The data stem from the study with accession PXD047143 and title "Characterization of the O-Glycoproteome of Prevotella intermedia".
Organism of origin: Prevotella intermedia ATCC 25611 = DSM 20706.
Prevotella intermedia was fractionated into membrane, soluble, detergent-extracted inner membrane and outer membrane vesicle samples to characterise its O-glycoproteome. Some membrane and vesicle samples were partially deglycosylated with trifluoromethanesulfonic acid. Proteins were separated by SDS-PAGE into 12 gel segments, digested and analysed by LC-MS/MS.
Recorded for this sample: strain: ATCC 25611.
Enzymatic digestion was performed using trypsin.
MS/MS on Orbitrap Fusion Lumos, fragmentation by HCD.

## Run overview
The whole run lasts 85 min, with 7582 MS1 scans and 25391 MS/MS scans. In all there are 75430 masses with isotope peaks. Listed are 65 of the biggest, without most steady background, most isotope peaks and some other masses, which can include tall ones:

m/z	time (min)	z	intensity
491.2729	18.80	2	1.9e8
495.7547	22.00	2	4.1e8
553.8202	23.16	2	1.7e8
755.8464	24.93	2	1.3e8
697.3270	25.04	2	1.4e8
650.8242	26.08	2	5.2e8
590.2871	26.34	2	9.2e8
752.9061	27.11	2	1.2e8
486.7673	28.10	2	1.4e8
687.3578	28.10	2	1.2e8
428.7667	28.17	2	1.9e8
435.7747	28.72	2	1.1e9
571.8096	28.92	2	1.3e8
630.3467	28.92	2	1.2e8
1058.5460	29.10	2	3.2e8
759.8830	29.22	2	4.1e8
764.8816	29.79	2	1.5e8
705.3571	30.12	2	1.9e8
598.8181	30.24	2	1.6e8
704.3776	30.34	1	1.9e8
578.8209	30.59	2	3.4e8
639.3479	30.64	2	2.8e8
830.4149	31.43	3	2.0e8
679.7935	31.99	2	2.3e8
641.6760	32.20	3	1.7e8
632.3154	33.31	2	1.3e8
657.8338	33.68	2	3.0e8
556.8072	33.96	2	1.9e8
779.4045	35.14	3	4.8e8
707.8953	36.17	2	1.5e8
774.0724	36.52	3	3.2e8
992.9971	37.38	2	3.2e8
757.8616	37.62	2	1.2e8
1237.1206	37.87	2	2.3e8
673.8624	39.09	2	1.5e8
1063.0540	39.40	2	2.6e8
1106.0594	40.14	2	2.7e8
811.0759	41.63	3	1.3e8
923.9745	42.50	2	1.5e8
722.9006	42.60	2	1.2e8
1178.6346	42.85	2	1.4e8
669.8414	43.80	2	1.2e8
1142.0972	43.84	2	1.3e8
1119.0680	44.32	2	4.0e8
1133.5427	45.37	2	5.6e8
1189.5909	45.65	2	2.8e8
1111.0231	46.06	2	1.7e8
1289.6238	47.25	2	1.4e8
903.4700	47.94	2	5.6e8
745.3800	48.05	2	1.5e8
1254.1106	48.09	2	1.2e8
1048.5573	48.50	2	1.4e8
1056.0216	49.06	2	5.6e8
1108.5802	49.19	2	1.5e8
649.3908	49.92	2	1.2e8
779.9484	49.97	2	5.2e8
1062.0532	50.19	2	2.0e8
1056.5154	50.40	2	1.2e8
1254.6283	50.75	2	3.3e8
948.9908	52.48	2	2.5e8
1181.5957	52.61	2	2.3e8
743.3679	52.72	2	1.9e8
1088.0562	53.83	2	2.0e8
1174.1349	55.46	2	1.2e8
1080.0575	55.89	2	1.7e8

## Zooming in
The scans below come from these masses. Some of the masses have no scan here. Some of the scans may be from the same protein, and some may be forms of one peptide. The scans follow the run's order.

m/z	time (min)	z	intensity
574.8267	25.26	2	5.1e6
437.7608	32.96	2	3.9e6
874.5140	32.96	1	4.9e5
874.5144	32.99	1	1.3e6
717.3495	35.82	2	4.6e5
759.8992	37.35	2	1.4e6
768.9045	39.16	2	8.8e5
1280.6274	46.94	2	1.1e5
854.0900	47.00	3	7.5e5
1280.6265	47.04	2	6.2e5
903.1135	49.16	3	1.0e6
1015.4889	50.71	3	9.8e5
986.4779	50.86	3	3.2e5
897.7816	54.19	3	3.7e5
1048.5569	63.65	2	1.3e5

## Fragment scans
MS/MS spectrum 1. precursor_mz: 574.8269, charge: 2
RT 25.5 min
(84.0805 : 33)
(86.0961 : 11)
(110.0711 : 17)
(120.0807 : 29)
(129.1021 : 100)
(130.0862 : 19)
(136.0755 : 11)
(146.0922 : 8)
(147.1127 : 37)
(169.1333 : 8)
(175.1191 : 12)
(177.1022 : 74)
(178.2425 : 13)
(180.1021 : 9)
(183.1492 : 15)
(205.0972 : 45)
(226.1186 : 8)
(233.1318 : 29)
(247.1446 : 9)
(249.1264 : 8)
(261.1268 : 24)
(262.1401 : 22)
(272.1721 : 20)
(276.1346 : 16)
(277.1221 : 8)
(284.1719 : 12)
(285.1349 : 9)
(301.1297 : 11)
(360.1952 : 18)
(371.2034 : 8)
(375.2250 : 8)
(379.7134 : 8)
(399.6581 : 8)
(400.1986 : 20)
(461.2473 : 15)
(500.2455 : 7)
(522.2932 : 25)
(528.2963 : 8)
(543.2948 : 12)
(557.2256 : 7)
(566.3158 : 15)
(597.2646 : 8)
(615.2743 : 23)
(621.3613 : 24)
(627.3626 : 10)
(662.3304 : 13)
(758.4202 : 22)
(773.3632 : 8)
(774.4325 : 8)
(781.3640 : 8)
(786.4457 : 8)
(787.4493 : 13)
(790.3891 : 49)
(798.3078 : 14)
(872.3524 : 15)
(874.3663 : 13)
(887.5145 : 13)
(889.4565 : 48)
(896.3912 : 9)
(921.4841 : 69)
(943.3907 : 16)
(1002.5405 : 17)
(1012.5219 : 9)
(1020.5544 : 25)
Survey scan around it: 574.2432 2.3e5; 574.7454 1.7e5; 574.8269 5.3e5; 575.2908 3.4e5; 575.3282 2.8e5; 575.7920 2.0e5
Fragment ions: none made
Ranking: unidentified

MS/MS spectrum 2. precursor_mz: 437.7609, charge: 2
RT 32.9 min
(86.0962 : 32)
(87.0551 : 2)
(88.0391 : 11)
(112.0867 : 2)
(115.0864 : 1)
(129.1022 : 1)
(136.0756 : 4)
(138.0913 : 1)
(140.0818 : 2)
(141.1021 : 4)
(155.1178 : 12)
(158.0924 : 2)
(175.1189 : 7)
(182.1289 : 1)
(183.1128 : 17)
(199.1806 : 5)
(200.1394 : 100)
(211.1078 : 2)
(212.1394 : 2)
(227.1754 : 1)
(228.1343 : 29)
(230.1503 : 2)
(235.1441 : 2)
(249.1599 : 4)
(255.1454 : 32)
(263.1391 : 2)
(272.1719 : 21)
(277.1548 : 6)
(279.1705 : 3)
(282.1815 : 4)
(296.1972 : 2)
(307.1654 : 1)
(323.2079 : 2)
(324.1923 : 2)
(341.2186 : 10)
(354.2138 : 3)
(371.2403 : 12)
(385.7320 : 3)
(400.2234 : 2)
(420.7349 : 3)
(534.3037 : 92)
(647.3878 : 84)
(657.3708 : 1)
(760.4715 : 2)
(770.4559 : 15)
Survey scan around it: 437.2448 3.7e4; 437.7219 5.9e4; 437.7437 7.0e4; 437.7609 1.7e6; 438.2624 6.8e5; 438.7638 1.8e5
Fragment ions:
200.1394: a2
534.3037: y4
647.3878: y5
86.0962: immonium L/I
255.1454: y2-NH3
228.1343: b2
272.1719: y2
371.2403: y3
341.2186: b3
175.1189: y1
277.1548: internal-IY
199.1806: internal-LI-CO
136.0756: immonium Y
249.1599: internal-IY-CO
354.2138: y3-NH3
235.1441: internal-YV-CO
87.0551: a1
760.4715: y6
323.2079: b3-H2O
211.1078: b2-NH3
158.0924: y1-NH3
263.1391: internal-YV
112.0867: immonium R-NH3
227.1754: internal-LI
Ranking:
1. NLIYVPR [0.99]
From: Ribosomal RNA small subunit methyltransferase G (rsmG, A0A1P8JP14)

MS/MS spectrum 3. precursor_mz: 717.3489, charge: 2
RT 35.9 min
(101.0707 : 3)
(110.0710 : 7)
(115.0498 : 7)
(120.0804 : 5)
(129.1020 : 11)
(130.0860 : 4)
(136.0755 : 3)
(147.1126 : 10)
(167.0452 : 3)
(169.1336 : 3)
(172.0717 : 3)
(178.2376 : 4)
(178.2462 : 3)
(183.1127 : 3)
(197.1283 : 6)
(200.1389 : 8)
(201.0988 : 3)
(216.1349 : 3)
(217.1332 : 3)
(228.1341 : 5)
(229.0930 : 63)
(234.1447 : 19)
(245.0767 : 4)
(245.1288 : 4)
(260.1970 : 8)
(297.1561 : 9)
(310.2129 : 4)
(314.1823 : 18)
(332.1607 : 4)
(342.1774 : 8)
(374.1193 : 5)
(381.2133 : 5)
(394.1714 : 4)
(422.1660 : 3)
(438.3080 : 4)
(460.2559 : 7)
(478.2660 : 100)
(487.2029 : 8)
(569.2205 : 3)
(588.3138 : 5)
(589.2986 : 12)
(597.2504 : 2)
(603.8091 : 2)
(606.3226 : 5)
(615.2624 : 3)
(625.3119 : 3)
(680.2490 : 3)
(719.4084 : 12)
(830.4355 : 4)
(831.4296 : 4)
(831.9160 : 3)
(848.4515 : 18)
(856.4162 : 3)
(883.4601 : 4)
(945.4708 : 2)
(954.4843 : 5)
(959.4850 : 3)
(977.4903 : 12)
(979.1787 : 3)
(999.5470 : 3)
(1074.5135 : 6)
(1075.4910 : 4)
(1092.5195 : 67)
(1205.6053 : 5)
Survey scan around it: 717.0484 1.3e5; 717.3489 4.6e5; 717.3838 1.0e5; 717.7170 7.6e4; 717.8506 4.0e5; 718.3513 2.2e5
Fragment ions:
478.2660: y4
1092.5195: y9
229.0930: b3
234.1447: y2
848.4515: y7
314.1823: a4
589.2986: y5-NH3
977.4903: y8
719.4084: y6
129.1020: y1-H2O
147.1126: y1
342.1774: b4
200.1389: internal-NL-CO
487.2029: internal-LN[Deamidated]EE
460.2559: y4-H2O
115.0498: b2
1074.5135: y9-H2O
588.3138: y5-H2O
1205.6053: y10
606.3226: y5
120.0804: immonium F
381.2133: y3
228.1341: internal-NL
374.1193: internal-N[Deamidated]EE
332.1607: internal-PFS
245.1288: internal-PF
130.0860: y1-NH3
831.4296: y7-NH3
1075.4910: y9-NH3
245.0767: internal-N[Deamidated]E
830.4355: y7-H2O
101.0707: immonium Q
172.0717: internal-GN
216.1349: y2-H2O
569.2205: b6-NH3
959.4850: y8-H2O
217.1332: internal-PF-CO
201.0988: a3
Ranking:
1. GGNLN[Deamidated]EELQPFSK [0.99]
From: Ribosomal RNA small subunit methyltransferase G (rsmG, A0A1P8JP14)

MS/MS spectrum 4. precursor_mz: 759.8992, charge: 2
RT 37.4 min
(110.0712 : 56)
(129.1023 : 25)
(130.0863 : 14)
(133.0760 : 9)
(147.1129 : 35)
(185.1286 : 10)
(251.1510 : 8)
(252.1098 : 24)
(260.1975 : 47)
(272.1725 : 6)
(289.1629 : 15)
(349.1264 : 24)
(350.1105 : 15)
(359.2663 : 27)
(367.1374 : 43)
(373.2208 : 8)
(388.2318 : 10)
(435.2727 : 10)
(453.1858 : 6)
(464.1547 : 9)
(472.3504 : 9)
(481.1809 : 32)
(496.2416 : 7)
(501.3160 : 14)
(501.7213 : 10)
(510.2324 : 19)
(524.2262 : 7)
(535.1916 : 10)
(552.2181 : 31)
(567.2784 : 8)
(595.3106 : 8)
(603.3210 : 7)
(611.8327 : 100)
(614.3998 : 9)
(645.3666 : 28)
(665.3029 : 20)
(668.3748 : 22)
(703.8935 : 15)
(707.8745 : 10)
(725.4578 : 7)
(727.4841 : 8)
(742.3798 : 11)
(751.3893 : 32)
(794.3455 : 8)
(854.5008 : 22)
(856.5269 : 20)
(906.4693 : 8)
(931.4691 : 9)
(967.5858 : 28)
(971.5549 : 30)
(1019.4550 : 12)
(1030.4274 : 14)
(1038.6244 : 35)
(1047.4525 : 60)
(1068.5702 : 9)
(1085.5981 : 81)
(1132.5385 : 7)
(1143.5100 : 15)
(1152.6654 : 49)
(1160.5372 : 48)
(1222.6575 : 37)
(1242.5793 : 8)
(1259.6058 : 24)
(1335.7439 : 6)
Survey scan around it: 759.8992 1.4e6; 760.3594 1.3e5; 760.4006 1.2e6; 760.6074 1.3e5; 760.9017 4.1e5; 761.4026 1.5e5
Fragment ions:
1047.4525: b10
110.0712: immonium H
1152.6654: y11
1160.5372: b11
260.1975: y2
367.1374: b3
147.1129: y1
1038.6244: y10
481.1809: b4
751.3893: prec-NH3^2
552.2181: b5
645.3666: y12^2
967.5858: y9
359.2663: y3
129.1023: y1-H2O
349.1264: b3-H2O
252.1098: internal-NH
1259.6058: b12
854.5008: y8
665.3029: b6
350.1105: b3-NH3
1143.5100: b11-NH3
1030.4274: b10-NH3
130.0863: y1-NH3
1019.4550: a10
185.1286: internal-AL
535.1916: b5-NH3
472.3504: y4
464.1547: b4-NH3
794.3455: b7
1242.5793: b12-NH3
524.2262: b10^2
1132.5385: a11
725.4578: y7
453.1858: a4
Ranking:
1. DNHNALEN[Ammonia-loss]GVIVLK [0.70]
2. other [0.30]
From: Ribosomal RNA small subunit methyltransferase G (rsmG, A0A1P8JP14), if the peptide is right

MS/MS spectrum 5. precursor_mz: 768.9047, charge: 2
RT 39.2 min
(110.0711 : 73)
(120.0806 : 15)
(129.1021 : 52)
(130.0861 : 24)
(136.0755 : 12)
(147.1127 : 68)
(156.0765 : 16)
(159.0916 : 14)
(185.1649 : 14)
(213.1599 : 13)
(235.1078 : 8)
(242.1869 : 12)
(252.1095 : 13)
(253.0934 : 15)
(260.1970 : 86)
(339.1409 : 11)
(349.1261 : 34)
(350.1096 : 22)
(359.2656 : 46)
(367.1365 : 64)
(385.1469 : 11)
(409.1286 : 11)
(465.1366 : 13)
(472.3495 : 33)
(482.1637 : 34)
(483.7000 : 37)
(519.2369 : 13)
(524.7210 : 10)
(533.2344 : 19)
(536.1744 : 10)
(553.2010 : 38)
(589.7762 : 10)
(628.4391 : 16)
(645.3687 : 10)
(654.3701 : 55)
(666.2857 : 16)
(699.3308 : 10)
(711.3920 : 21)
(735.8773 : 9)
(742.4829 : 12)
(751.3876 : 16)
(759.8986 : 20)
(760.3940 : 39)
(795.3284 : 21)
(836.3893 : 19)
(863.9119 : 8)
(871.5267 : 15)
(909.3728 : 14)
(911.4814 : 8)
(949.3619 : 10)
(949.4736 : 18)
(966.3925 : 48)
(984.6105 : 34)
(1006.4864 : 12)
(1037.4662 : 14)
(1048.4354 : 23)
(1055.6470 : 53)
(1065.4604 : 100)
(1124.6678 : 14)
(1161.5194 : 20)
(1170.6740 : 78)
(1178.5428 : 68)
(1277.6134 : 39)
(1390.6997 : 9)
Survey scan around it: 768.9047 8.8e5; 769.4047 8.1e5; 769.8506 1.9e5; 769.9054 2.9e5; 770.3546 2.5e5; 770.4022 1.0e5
Fragment ions:
1065.4604: b10
260.1970: y2
1170.6740: y11
110.0711: immonium H
147.1127: y1
1178.5428: b11
367.1365: b3
654.3701: y12^2
1055.6470: y10
129.1021: y1-H2O
966.3925: b9
359.2656: y3
760.3940: prec-NH3^2
1277.6134: b12
553.2010: b5
483.7000: b9^2
984.6105: y9
349.1261: b3-H2O
482.1637: b4
472.3495: y4
130.0861: y1-NH3
1048.4354: b10-NH3
350.1096: b3-NH3
795.3284: b7
711.3920: y13^2
759.8986: prec-H2O^2
1161.5194: b11-NH3
533.2344: b10^2
628.4391: y6
666.2857: b6
871.5267: y8
253.0934: internal-HN[Deamidated]
909.3728: b8
185.1649: internal-VI-CO
1037.4662: a10
465.1366: b4-NH3
252.1095: internal-NH
213.1599: internal-VI
742.4829: y7
242.1869: y2-H2O
339.1409: a3
536.1744: b5-NH3
645.3687: y12-H2O^2
589.7762: b11^2
524.7210: b10-NH3^2
949.3619: b9-NH3
1390.6997: b13
Ranking:
1. DNHN[Deamidated]ALENGVIVLK [0.99]
From: Ribosomal RNA small subunit methyltransferase G (rsmG, A0A1P8JP14)

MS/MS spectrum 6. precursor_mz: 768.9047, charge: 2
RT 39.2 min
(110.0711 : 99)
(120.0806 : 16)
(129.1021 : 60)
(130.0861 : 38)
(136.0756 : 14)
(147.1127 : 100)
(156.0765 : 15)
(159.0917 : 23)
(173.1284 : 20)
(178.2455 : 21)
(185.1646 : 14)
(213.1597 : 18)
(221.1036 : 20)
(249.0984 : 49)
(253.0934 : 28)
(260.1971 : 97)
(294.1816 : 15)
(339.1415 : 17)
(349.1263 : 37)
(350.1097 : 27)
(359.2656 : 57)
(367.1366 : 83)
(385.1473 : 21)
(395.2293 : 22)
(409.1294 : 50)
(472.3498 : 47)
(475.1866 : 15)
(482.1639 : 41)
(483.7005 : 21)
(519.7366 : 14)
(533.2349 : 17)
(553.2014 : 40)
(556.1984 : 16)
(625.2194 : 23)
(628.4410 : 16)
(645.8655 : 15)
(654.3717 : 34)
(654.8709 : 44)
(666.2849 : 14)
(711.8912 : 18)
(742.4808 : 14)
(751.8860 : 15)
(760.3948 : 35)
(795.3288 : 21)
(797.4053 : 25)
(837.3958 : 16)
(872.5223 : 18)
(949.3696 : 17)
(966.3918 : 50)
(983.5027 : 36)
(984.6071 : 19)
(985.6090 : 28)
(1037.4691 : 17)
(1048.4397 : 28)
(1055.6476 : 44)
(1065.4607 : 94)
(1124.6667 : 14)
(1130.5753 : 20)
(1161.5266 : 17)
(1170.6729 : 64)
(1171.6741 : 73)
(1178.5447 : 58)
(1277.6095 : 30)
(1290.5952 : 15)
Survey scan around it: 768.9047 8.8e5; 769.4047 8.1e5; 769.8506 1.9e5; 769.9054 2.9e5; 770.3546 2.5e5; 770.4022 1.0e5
Same precursor as scan 5 and at about the same time. Shared peaks include that scan's y3, y4, y6, y7, y9, y10, y11 and y12^2.
Fragment ions:
147.1127: y1
110.0711: immonium H
260.1971: y2
1065.4607: b10
367.1366: b3
1171.6741: y11 M+1
1170.6729: y11
129.1021: y1-H2O
1178.5447: b11
359.2656: y3
966.3918: b9
472.3498: y4
1055.6476: y10
654.8709: y12^2 M+1
482.1639: b4
553.2014: b5
130.0861: y1-NH3
349.1263: b3-H2O
760.3948: prec-NH3^2
654.3717: y12^2
1277.6095: b12
1048.4397: b10-NH3
253.0934: internal-HN[Deamidated]
350.1097: b3-NH3
795.3288: b7
483.7005: b9^2
984.6071: y9
213.1597: internal-VI
949.3696: b9-NH3
1161.5266: b11-NH3
1037.4691: a10
533.2349: b10^2
339.1415: a3
628.4410: y6
475.1866: b9-NH3^2
742.4808: y7
185.1646: internal-VI-CO
666.2849: b6
Ranking:
1. DNHN[Deamidated]ALENGVIVLK [0.99]
From: Ribosomal RNA small subunit methyltransferase G (rsmG, A0A1P8JP14)

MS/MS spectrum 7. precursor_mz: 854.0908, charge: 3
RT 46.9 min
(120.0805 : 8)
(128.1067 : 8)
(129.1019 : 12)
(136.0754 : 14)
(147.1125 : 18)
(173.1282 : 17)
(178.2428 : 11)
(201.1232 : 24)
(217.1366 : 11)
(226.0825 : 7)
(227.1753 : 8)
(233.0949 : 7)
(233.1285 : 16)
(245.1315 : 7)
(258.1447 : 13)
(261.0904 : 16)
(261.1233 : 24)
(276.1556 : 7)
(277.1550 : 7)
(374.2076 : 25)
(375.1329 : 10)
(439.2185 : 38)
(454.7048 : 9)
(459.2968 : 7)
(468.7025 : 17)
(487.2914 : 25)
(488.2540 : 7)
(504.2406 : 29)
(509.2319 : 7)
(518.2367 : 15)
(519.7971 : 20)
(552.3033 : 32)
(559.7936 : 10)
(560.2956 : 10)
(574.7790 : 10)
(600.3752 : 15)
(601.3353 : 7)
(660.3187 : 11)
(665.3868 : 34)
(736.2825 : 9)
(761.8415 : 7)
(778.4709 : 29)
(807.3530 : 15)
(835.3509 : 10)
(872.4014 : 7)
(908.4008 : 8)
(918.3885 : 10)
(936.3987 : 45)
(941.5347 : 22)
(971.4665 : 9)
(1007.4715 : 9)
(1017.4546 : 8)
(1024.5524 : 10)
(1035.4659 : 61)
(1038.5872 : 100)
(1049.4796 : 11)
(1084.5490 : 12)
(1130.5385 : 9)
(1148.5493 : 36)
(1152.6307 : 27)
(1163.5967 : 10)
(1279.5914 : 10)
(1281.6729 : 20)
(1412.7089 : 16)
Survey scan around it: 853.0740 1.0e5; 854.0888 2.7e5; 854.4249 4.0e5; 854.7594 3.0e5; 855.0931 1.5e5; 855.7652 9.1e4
Fragment ions:
1038.5872: y8
1035.4659: b9
936.3987: b8
439.2185: y3
1148.5493: b10
665.3868: y5
552.3033: y4
778.4709: y6
1152.6307: y9
487.2914: internal-PYIL
374.2076: internal-PYI
261.1233: internal-PY
201.1232: b2
941.5347: y7
1281.6729: y10
519.7971: y8^2
147.1125: y1
173.1282: a2
468.7025: b8^2
233.1285: internal-PY-CO
1412.7089: y11
261.0904: internal-ME
518.2367: b9^2
600.3752: internal-PYILI
807.3530: b7
136.0754: immonium Y
258.1447: y2-H2O
129.1019: y1-H2O
1084.5490: b10-CH4SO
660.3187: b6
217.1366: internal-LM-CO
375.1329: internal-MEN
574.7790: b10^2
918.3885: b8-H2O
1279.5914: b11
1130.5385: b10-H2O
1007.4715: a9
971.4665: b9-CH4SO
908.4008: a8
1017.4546: b9-H2O
227.1753: internal-IL
276.1556: y2
245.1315: internal-LM
509.2319: b9-H2O^2
233.0949: internal-ME-CO
277.1550: internal-YI
488.2540: internal-NPYI
761.8415: b13^2
872.4014: b8-CH4SO
Ranking:
1. VTDTDKM[Oxidation]EVLMENPYILIYEK [0.99]
From: Chaperonin GroEL (groL, A0A246EU22)

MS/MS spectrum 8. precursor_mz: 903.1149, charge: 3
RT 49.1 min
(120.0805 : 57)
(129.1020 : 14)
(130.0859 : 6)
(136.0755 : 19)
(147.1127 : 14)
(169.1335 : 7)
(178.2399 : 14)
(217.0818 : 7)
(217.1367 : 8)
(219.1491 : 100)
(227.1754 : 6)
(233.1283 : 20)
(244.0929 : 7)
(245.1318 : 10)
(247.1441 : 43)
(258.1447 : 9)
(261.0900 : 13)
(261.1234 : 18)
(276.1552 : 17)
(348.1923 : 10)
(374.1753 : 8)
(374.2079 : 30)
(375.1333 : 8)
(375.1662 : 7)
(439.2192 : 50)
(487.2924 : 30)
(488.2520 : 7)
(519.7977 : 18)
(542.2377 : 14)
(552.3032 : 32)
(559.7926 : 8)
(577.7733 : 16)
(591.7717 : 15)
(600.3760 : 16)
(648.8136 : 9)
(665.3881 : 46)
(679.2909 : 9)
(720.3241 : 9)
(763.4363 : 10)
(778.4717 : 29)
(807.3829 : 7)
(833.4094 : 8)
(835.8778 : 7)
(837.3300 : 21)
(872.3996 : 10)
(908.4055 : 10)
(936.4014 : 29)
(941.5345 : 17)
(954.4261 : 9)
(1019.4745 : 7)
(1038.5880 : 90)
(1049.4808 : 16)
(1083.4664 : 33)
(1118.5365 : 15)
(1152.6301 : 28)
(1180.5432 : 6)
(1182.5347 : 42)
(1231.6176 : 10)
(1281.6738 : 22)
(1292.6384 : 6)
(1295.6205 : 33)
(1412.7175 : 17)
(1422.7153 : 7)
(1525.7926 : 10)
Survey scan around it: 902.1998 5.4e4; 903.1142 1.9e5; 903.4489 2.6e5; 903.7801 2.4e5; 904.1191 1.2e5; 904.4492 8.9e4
Against scan 7, this peptide measures about 147.07 Da heavier. Recurring here: scan 7's y5, y6, y7, y8, y8^2, y9, y10 and y11. Shifted by that mass, divided by the ion's charge: scan 7's b2 to 348.1923 (b3 here), b6 to 807.3829 (b7 here), b7 to 954.4261 (b8 here), b8 to 1083.4664 (b9 here), b8^2 to 542.2377 (b9^2 here).
Fragment ions:
219.1491: a2
1038.5880: y8
120.0805: immonium F
439.2192: y3
665.3881: y5
247.1441: b2
1182.5347: b10
1083.4664: b9
1295.6205: b11
552.3032: y4
487.2924: internal-PYIL
374.2079: internal-PYI
778.4717: y6
1152.6301: y9
1281.6738: y10
233.1283: internal-PY-CO
136.0755: immonium Y
261.1234: internal-PY
519.7977: y8^2
1412.7175: y11
941.5345: y7
276.1552: y2
600.3760: internal-PYILI
591.7717: b10^2
1118.5365: b10-CH4SO
542.2377: b9^2
147.1127: y1
129.1020: y1-H2O
261.0900: internal-ME
763.4363: internal-PYILIY
1525.7926: y12
1231.6176: b11-CH4SO
348.1923: b3
245.1318: internal-LM
258.1447: y2-H2O
954.4261: b8
679.2909: b6
217.1367: internal-LM-CO
375.1333: internal-MEN
374.1753: internal-LME
375.1662: internal-NPY
217.0818: internal-TD
1019.4745: b9-CH4SO
807.3829: b7
488.2520: internal-NPYI
244.0929: internal-EN
227.1754: internal-IL
130.0859: y1-NH3
Ranking:
1. FVTDTDKM[Oxidation]EVLMENPYILIYEK [0.99]
From: Chaperonin GroEL (groL, A0A246EU22)

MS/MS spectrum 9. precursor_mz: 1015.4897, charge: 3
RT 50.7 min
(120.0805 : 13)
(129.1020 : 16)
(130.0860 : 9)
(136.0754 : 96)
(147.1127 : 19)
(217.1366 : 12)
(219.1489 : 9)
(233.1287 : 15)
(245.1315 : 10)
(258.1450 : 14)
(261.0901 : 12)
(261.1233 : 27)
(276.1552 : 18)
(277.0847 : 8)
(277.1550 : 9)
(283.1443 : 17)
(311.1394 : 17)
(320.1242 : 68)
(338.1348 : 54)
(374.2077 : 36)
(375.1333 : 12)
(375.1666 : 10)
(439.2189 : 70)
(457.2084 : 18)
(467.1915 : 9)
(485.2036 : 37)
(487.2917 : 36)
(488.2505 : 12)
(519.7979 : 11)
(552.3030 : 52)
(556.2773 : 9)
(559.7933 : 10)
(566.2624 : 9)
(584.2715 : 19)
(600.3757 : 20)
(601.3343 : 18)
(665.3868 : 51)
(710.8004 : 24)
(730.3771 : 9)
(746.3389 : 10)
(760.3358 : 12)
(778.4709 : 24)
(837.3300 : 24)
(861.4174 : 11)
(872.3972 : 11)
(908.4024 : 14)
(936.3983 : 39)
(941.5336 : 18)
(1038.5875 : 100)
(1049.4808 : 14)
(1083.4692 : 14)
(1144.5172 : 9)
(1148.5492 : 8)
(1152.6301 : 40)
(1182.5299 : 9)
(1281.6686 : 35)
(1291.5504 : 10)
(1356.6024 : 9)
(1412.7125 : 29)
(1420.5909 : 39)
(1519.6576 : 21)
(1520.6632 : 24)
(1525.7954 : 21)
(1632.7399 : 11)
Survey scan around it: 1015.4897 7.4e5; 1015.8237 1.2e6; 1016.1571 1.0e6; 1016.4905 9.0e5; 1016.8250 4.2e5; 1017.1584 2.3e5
Relative to scan 8, this peptide measures about 337.12 Da heavier. The peaks in common include that scan's y6, y7, y8, y8^2, y9, y10, y11 and y12. Moved by the same mass, divided by the ion's charge: that scan's b2 to 584.2715 (b5 here), b7 to 1144.5172 (b10 here), b8 to 1291.5504 (b11 here), b9 to 1420.5909 (b12 here), b9^2 to 710.8004 (b12^2 here).
Fragment ions:
1038.5875: y8
136.0754: immonium Y
439.2189: y3
320.1242: b3-H2O
338.1348: b3
552.3030: y4
665.3868: y5
1152.6301: y9
1420.5909: b12
485.2036: b4
487.2917: internal-PYIL
374.2077: internal-PYI
1281.6686: y10
1412.7125: y11
261.1233: internal-PY
1520.6632: b13 M+1
778.4709: y6
710.8004: b12^2
1519.6576: b13
1525.7954: y12
600.3757: internal-PYILI
584.2715: b5
147.1127: y1
457.2084: a4
941.5336: y7
276.1552: y2
283.1443: internal-YF-CO
311.1394: internal-YF
129.1020: y1-H2O
233.1287: internal-PY-CO
258.1450: y2-H2O
120.0805: immonium F
488.2505: internal-NPYI
217.1366: internal-LM-CO
261.0901: internal-ME
375.1333: internal-MEN
760.3358: b13^2
519.7979: y8^2
1632.7399: b14
1291.5504: b11
375.1666: internal-NPY
245.1315: internal-LM
130.0860: y1-NH3
556.2773: a5
277.1550: internal-YI
1356.6024: b12-CH4SO
467.1915: b4-H2O
566.2624: b5-H2O
1144.5172: b10
277.0847: internal-M[Oxidation]E
Ranking:
1. SSYFVTDTDKM[Oxidation]EVLMENPYILIYEK [0.99]
From: Chaperonin GroEL (groL, A0A246EU22)

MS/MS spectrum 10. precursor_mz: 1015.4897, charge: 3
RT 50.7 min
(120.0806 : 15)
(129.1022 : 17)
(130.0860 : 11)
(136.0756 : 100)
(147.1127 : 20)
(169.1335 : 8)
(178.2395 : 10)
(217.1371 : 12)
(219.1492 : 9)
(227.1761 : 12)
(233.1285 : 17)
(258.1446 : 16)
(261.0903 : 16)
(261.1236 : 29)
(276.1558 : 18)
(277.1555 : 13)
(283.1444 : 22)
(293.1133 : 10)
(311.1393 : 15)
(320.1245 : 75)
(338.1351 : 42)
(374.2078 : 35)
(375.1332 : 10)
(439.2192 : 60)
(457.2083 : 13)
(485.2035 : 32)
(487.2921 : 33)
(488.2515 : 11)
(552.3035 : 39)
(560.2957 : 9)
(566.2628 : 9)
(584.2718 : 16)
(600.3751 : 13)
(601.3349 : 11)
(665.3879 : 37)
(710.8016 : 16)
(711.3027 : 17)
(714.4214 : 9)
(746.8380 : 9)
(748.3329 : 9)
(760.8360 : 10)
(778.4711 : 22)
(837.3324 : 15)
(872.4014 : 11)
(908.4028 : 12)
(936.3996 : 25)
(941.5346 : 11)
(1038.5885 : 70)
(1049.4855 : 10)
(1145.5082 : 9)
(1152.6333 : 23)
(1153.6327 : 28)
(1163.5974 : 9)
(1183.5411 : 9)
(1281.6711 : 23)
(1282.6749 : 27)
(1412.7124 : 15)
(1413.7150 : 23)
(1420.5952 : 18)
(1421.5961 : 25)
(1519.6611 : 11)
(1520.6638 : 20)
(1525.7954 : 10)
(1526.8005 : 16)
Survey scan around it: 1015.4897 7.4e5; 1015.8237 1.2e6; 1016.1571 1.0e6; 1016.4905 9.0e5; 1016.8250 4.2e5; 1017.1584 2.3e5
The same precursor as scan 9 and at about the same time. Recurring here: that scan's y5, y6, y7, y8, y9, y10, y11 and y12.
Fragment ions:
136.0756: immonium Y
320.1245: b3-H2O
1038.5885: y8
439.2192: y3
338.1351: b3
552.3035: y4
665.3879: y5
374.2078: internal-PYI
487.2921: internal-PYIL
485.2035: b4
261.1236: internal-PY
1153.6327: y9 M+1
1282.6749: y10 M+1
1421.5961: b12 M+1
1413.7150: y11 M+1
1152.6333: y9
1281.6711: y10
778.4711: y6
283.1444: internal-YF-CO
1520.6638: b13 M+1
147.1127: y1
276.1558: y2
1420.5952: b12
711.3027: b12^2 M+1
129.1022: y1-H2O
233.1285: internal-PY-CO
1526.8005: y12 M+1
584.2718: b5
258.1446: y2-H2O
710.8016: b12^2
261.0903: internal-ME
1412.7124: y11
120.0806: immonium F
311.1393: internal-YF
600.3751: internal-PYILI
457.2083: a4
277.1555: internal-YI
227.1761: internal-IL
941.5346: y7
1519.6611: b13
130.0860: y1-NH3
488.2515: internal-NPYI
293.1133: internal-YE
1525.7954: y12
375.1332: internal-MEN
566.2628: b5-H2O
Ranking:
1. SSYFVTDTDKM[Oxidation]EVLMENPYILIYEK [0.99]
From: Chaperonin GroEL (groL, A0A246EU22)

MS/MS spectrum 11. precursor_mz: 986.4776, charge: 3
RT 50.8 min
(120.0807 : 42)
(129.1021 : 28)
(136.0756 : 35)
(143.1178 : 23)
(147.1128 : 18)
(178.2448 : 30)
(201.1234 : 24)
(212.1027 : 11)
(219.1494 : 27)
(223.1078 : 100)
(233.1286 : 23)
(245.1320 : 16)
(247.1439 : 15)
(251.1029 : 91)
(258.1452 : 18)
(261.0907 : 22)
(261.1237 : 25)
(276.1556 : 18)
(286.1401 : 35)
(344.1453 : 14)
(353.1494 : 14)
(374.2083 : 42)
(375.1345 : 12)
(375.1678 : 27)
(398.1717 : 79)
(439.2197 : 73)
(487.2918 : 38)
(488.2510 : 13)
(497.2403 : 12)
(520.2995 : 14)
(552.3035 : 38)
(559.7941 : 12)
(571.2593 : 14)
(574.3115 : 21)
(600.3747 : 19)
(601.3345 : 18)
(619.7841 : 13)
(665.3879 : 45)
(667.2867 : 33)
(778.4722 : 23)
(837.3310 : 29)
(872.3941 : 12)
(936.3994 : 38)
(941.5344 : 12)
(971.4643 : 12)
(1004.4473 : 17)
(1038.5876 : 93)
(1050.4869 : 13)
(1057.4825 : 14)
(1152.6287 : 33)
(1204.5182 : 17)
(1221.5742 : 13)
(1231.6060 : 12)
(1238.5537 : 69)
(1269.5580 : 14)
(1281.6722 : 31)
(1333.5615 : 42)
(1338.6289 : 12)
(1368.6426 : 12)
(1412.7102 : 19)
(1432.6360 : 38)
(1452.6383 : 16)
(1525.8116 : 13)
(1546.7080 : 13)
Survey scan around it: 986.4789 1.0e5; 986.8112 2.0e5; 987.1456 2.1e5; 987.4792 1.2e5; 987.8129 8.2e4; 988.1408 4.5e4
Compared with scan 9, this peptide measures about 87.04 Da lighter. The peaks in common include that scan's y5, y6, y7, y8, y9, y10, y11 and y12. Shifted by that mass: that scan's b3 to 251.1029 (b2 here), b4 to 398.1717 (b3 here), b5 to 497.2403 (b4 here), b10 to 1057.4825 (b9 here), b11 to 1204.5182 (b10 here).
Fragment ions:
223.1078: a2
1038.5876: y8
251.1029: b2
398.1717: b3
439.2197: y3
665.3879: y5
374.2083: internal-PYI
1333.5615: b11
120.0807: immonium F
552.3035: y4
487.2918: internal-PYIL
1432.6360: b12
136.0756: immonium Y
1152.6287: y9
667.2867: b11^2
1281.6722: y10
129.1021: y1-H2O
219.1494: internal-FV-CO
375.1678: internal-NPY
261.1237: internal-PY
201.1234: internal-VT
778.4722: y6
233.1286: internal-PY-CO
261.0907: internal-ME
600.3747: internal-PYILI
1412.7102: y11
258.1452: y2-H2O
276.1556: y2
147.1128: y1
1204.5182: b10
245.1320: internal-LM
247.1439: internal-FV
1057.4825: b9
1269.5580: b11-CH4SO
1525.8116: y12
488.2510: internal-NPYI
375.1345: internal-MEN
497.2403: b4
941.5344: y7
212.1027: internal-NP
Ranking:
1. SYFVTDTDKM[Oxidation]EVLMENPYILIYEK [0.99]
From: Chaperonin GroEL (groL, A0A246EU22)

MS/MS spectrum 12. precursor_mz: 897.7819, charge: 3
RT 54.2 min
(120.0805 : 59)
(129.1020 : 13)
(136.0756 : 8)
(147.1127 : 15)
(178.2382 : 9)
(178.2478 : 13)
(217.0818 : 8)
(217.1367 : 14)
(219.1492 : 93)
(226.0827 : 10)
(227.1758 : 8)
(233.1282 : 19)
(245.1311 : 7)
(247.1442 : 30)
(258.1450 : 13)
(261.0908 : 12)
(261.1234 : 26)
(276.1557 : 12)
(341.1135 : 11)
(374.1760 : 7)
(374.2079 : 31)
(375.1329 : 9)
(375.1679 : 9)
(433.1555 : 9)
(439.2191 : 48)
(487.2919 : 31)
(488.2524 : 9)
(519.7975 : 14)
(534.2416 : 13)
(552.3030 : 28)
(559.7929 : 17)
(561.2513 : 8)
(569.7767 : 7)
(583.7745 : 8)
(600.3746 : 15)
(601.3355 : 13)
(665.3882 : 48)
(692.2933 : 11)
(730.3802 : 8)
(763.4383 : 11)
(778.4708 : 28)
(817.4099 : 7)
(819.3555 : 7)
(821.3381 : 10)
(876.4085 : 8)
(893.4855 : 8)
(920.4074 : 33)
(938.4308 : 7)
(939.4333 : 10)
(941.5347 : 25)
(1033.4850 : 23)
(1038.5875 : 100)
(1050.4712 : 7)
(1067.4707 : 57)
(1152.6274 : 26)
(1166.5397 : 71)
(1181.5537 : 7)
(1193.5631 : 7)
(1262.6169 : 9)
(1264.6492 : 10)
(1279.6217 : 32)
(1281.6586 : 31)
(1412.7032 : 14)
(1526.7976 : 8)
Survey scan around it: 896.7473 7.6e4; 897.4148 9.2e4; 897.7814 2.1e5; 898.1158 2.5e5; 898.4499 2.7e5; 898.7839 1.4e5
Relative to scan 8, the neutral mass is about 16.00 Da lighter. The peaks in common include that scan's y4, y5, y6, y7, y8, y8^2, y9 and y11. Moved by the same mass, divided by the ion's charge: that scan's b8 to 938.4308, b9 to 1067.4707, b9^2 to 534.2416, b10 to 1166.5397, b10^2 to 583.7745.
Fragment ions:
1038.5875: y8
219.1492: a2
1166.5397: b10
120.0805: immonium F
1067.4707: b9
439.2191: y3
665.3882: y5
1279.6217: b11
374.2079: internal-PYI
487.2919: internal-PYIL
247.1442: b2
552.3030: y4
778.4708: y6
261.1234: internal-PY
1152.6274: y9
941.5347: y7
233.1282: internal-PY-CO
600.3746: internal-PYILI
147.1127: y1
519.7975: y8^2
1412.7032: y11
217.1367: internal-LM-CO
129.1020: y1-H2O
258.1450: y2-H2O
534.2416: b9^2
261.0908: internal-ME
276.1557: y2
763.4383: internal-PYILIY
1264.6492: y10-NH3
433.1555: internal-TDTD
375.1329: internal-MEN
488.2524: internal-KMEV
375.1679: internal-DKM
136.0756: immonium Y
583.7745: b10^2
227.1758: internal-IL
217.0818: internal-TD
938.4308: b8
374.1760: internal-LME
245.1311: internal-LM
Ranking:
1. FVTDTDKMEVLMENPYILIYEK [0.99]
From: Chaperonin GroEL (groL, A0A246EU22)

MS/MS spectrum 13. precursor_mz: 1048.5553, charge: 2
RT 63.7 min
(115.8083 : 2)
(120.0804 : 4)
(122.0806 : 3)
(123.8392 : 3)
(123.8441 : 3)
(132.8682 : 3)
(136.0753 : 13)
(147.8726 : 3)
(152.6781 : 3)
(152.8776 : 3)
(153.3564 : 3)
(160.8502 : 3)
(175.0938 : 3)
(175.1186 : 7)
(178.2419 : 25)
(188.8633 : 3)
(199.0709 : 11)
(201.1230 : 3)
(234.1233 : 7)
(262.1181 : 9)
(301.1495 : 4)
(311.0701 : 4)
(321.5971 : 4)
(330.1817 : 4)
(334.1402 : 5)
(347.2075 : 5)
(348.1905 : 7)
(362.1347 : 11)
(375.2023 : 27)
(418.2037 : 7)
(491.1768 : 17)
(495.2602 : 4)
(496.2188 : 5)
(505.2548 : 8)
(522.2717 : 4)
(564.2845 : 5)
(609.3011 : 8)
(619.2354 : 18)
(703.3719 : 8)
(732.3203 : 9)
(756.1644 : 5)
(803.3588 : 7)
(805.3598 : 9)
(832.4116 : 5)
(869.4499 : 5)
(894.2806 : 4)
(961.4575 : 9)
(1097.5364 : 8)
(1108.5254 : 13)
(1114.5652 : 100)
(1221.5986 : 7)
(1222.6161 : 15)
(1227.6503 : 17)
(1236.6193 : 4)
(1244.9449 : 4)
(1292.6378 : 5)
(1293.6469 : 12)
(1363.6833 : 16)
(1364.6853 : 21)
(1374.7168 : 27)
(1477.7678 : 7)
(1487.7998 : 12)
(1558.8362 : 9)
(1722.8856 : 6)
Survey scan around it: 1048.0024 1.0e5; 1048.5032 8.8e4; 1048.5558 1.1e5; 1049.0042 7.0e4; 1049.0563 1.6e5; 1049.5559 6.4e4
Fragment ions:
1114.5652: y10
1374.7168: y12
375.2023: b3
1227.6503: y11
136.0753: immonium Y
1487.7998: y13
262.1181: b2
1558.8362: y14
805.3598: y7
609.3011: b5
1097.5364: y10-NH3
505.2548: y4
175.1186: y1
234.1233: a2
348.1905: internal-LYA
869.4499: b7
347.2075: a3
120.0804: immonium F
495.2602: internal-FLYA
Ranking:
1. NFLYALFIPLVGQDVC[Carbamidomethyl]AR [0.99]
From: DNA ligase (ligA, A0A2M8TLD2)

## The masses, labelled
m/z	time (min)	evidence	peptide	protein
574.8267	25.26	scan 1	no label	-
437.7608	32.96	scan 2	NLIYVPR	rsmG
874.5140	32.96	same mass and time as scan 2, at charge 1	NLIYVPR	rsmG
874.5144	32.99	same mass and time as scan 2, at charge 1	NLIYVPR	rsmG
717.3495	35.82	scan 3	GGNLN[Deamidated]EELQPFSK	rsmG
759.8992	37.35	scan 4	DNHNALEN[Ammonia-loss]GVIVLK (uncertain)	rsmG, if the peptide is right
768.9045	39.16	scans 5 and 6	DNHN[Deamidated]ALENGVIVLK	rsmG
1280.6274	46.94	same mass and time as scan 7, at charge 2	VTDTDKM[Oxidation]EVLMENPYILIYEK	groL
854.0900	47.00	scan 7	VTDTDKM[Oxidation]EVLMENPYILIYEK	groL
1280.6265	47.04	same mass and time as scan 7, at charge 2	VTDTDKM[Oxidation]EVLMENPYILIYEK	groL
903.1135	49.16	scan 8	FVTDTDKM[Oxidation]EVLMENPYILIYEK	groL
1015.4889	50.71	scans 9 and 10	SSYFVTDTDKM[Oxidation]EVLMENPYILIYEK	groL
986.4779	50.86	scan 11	SYFVTDTDKM[Oxidation]EVLMENPYILIYEK	groL
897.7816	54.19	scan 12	FVTDTDKMEVLMENPYILIYEK	groL
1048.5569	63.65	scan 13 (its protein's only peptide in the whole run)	NFLYALFIPLVGQDVC[Carbamidomethyl]AR	ligA (rests on one peptide)

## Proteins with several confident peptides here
- Scans 2, 3, 5 and 6: 3 peptides of Ribosomal RNA small subunit methyltransferase G (rsmG, A0A1P8JP14). These scans cover residues 155-181 and 201-207 of its 208 residues. Scan 4 may belong here too.
- Scans 7, 8, 9, 10, 11 and 12: 4 peptides of Chaperonin GroEL (groL, A0A246EU22). These scans cover residues 201-225 of its 541 residues.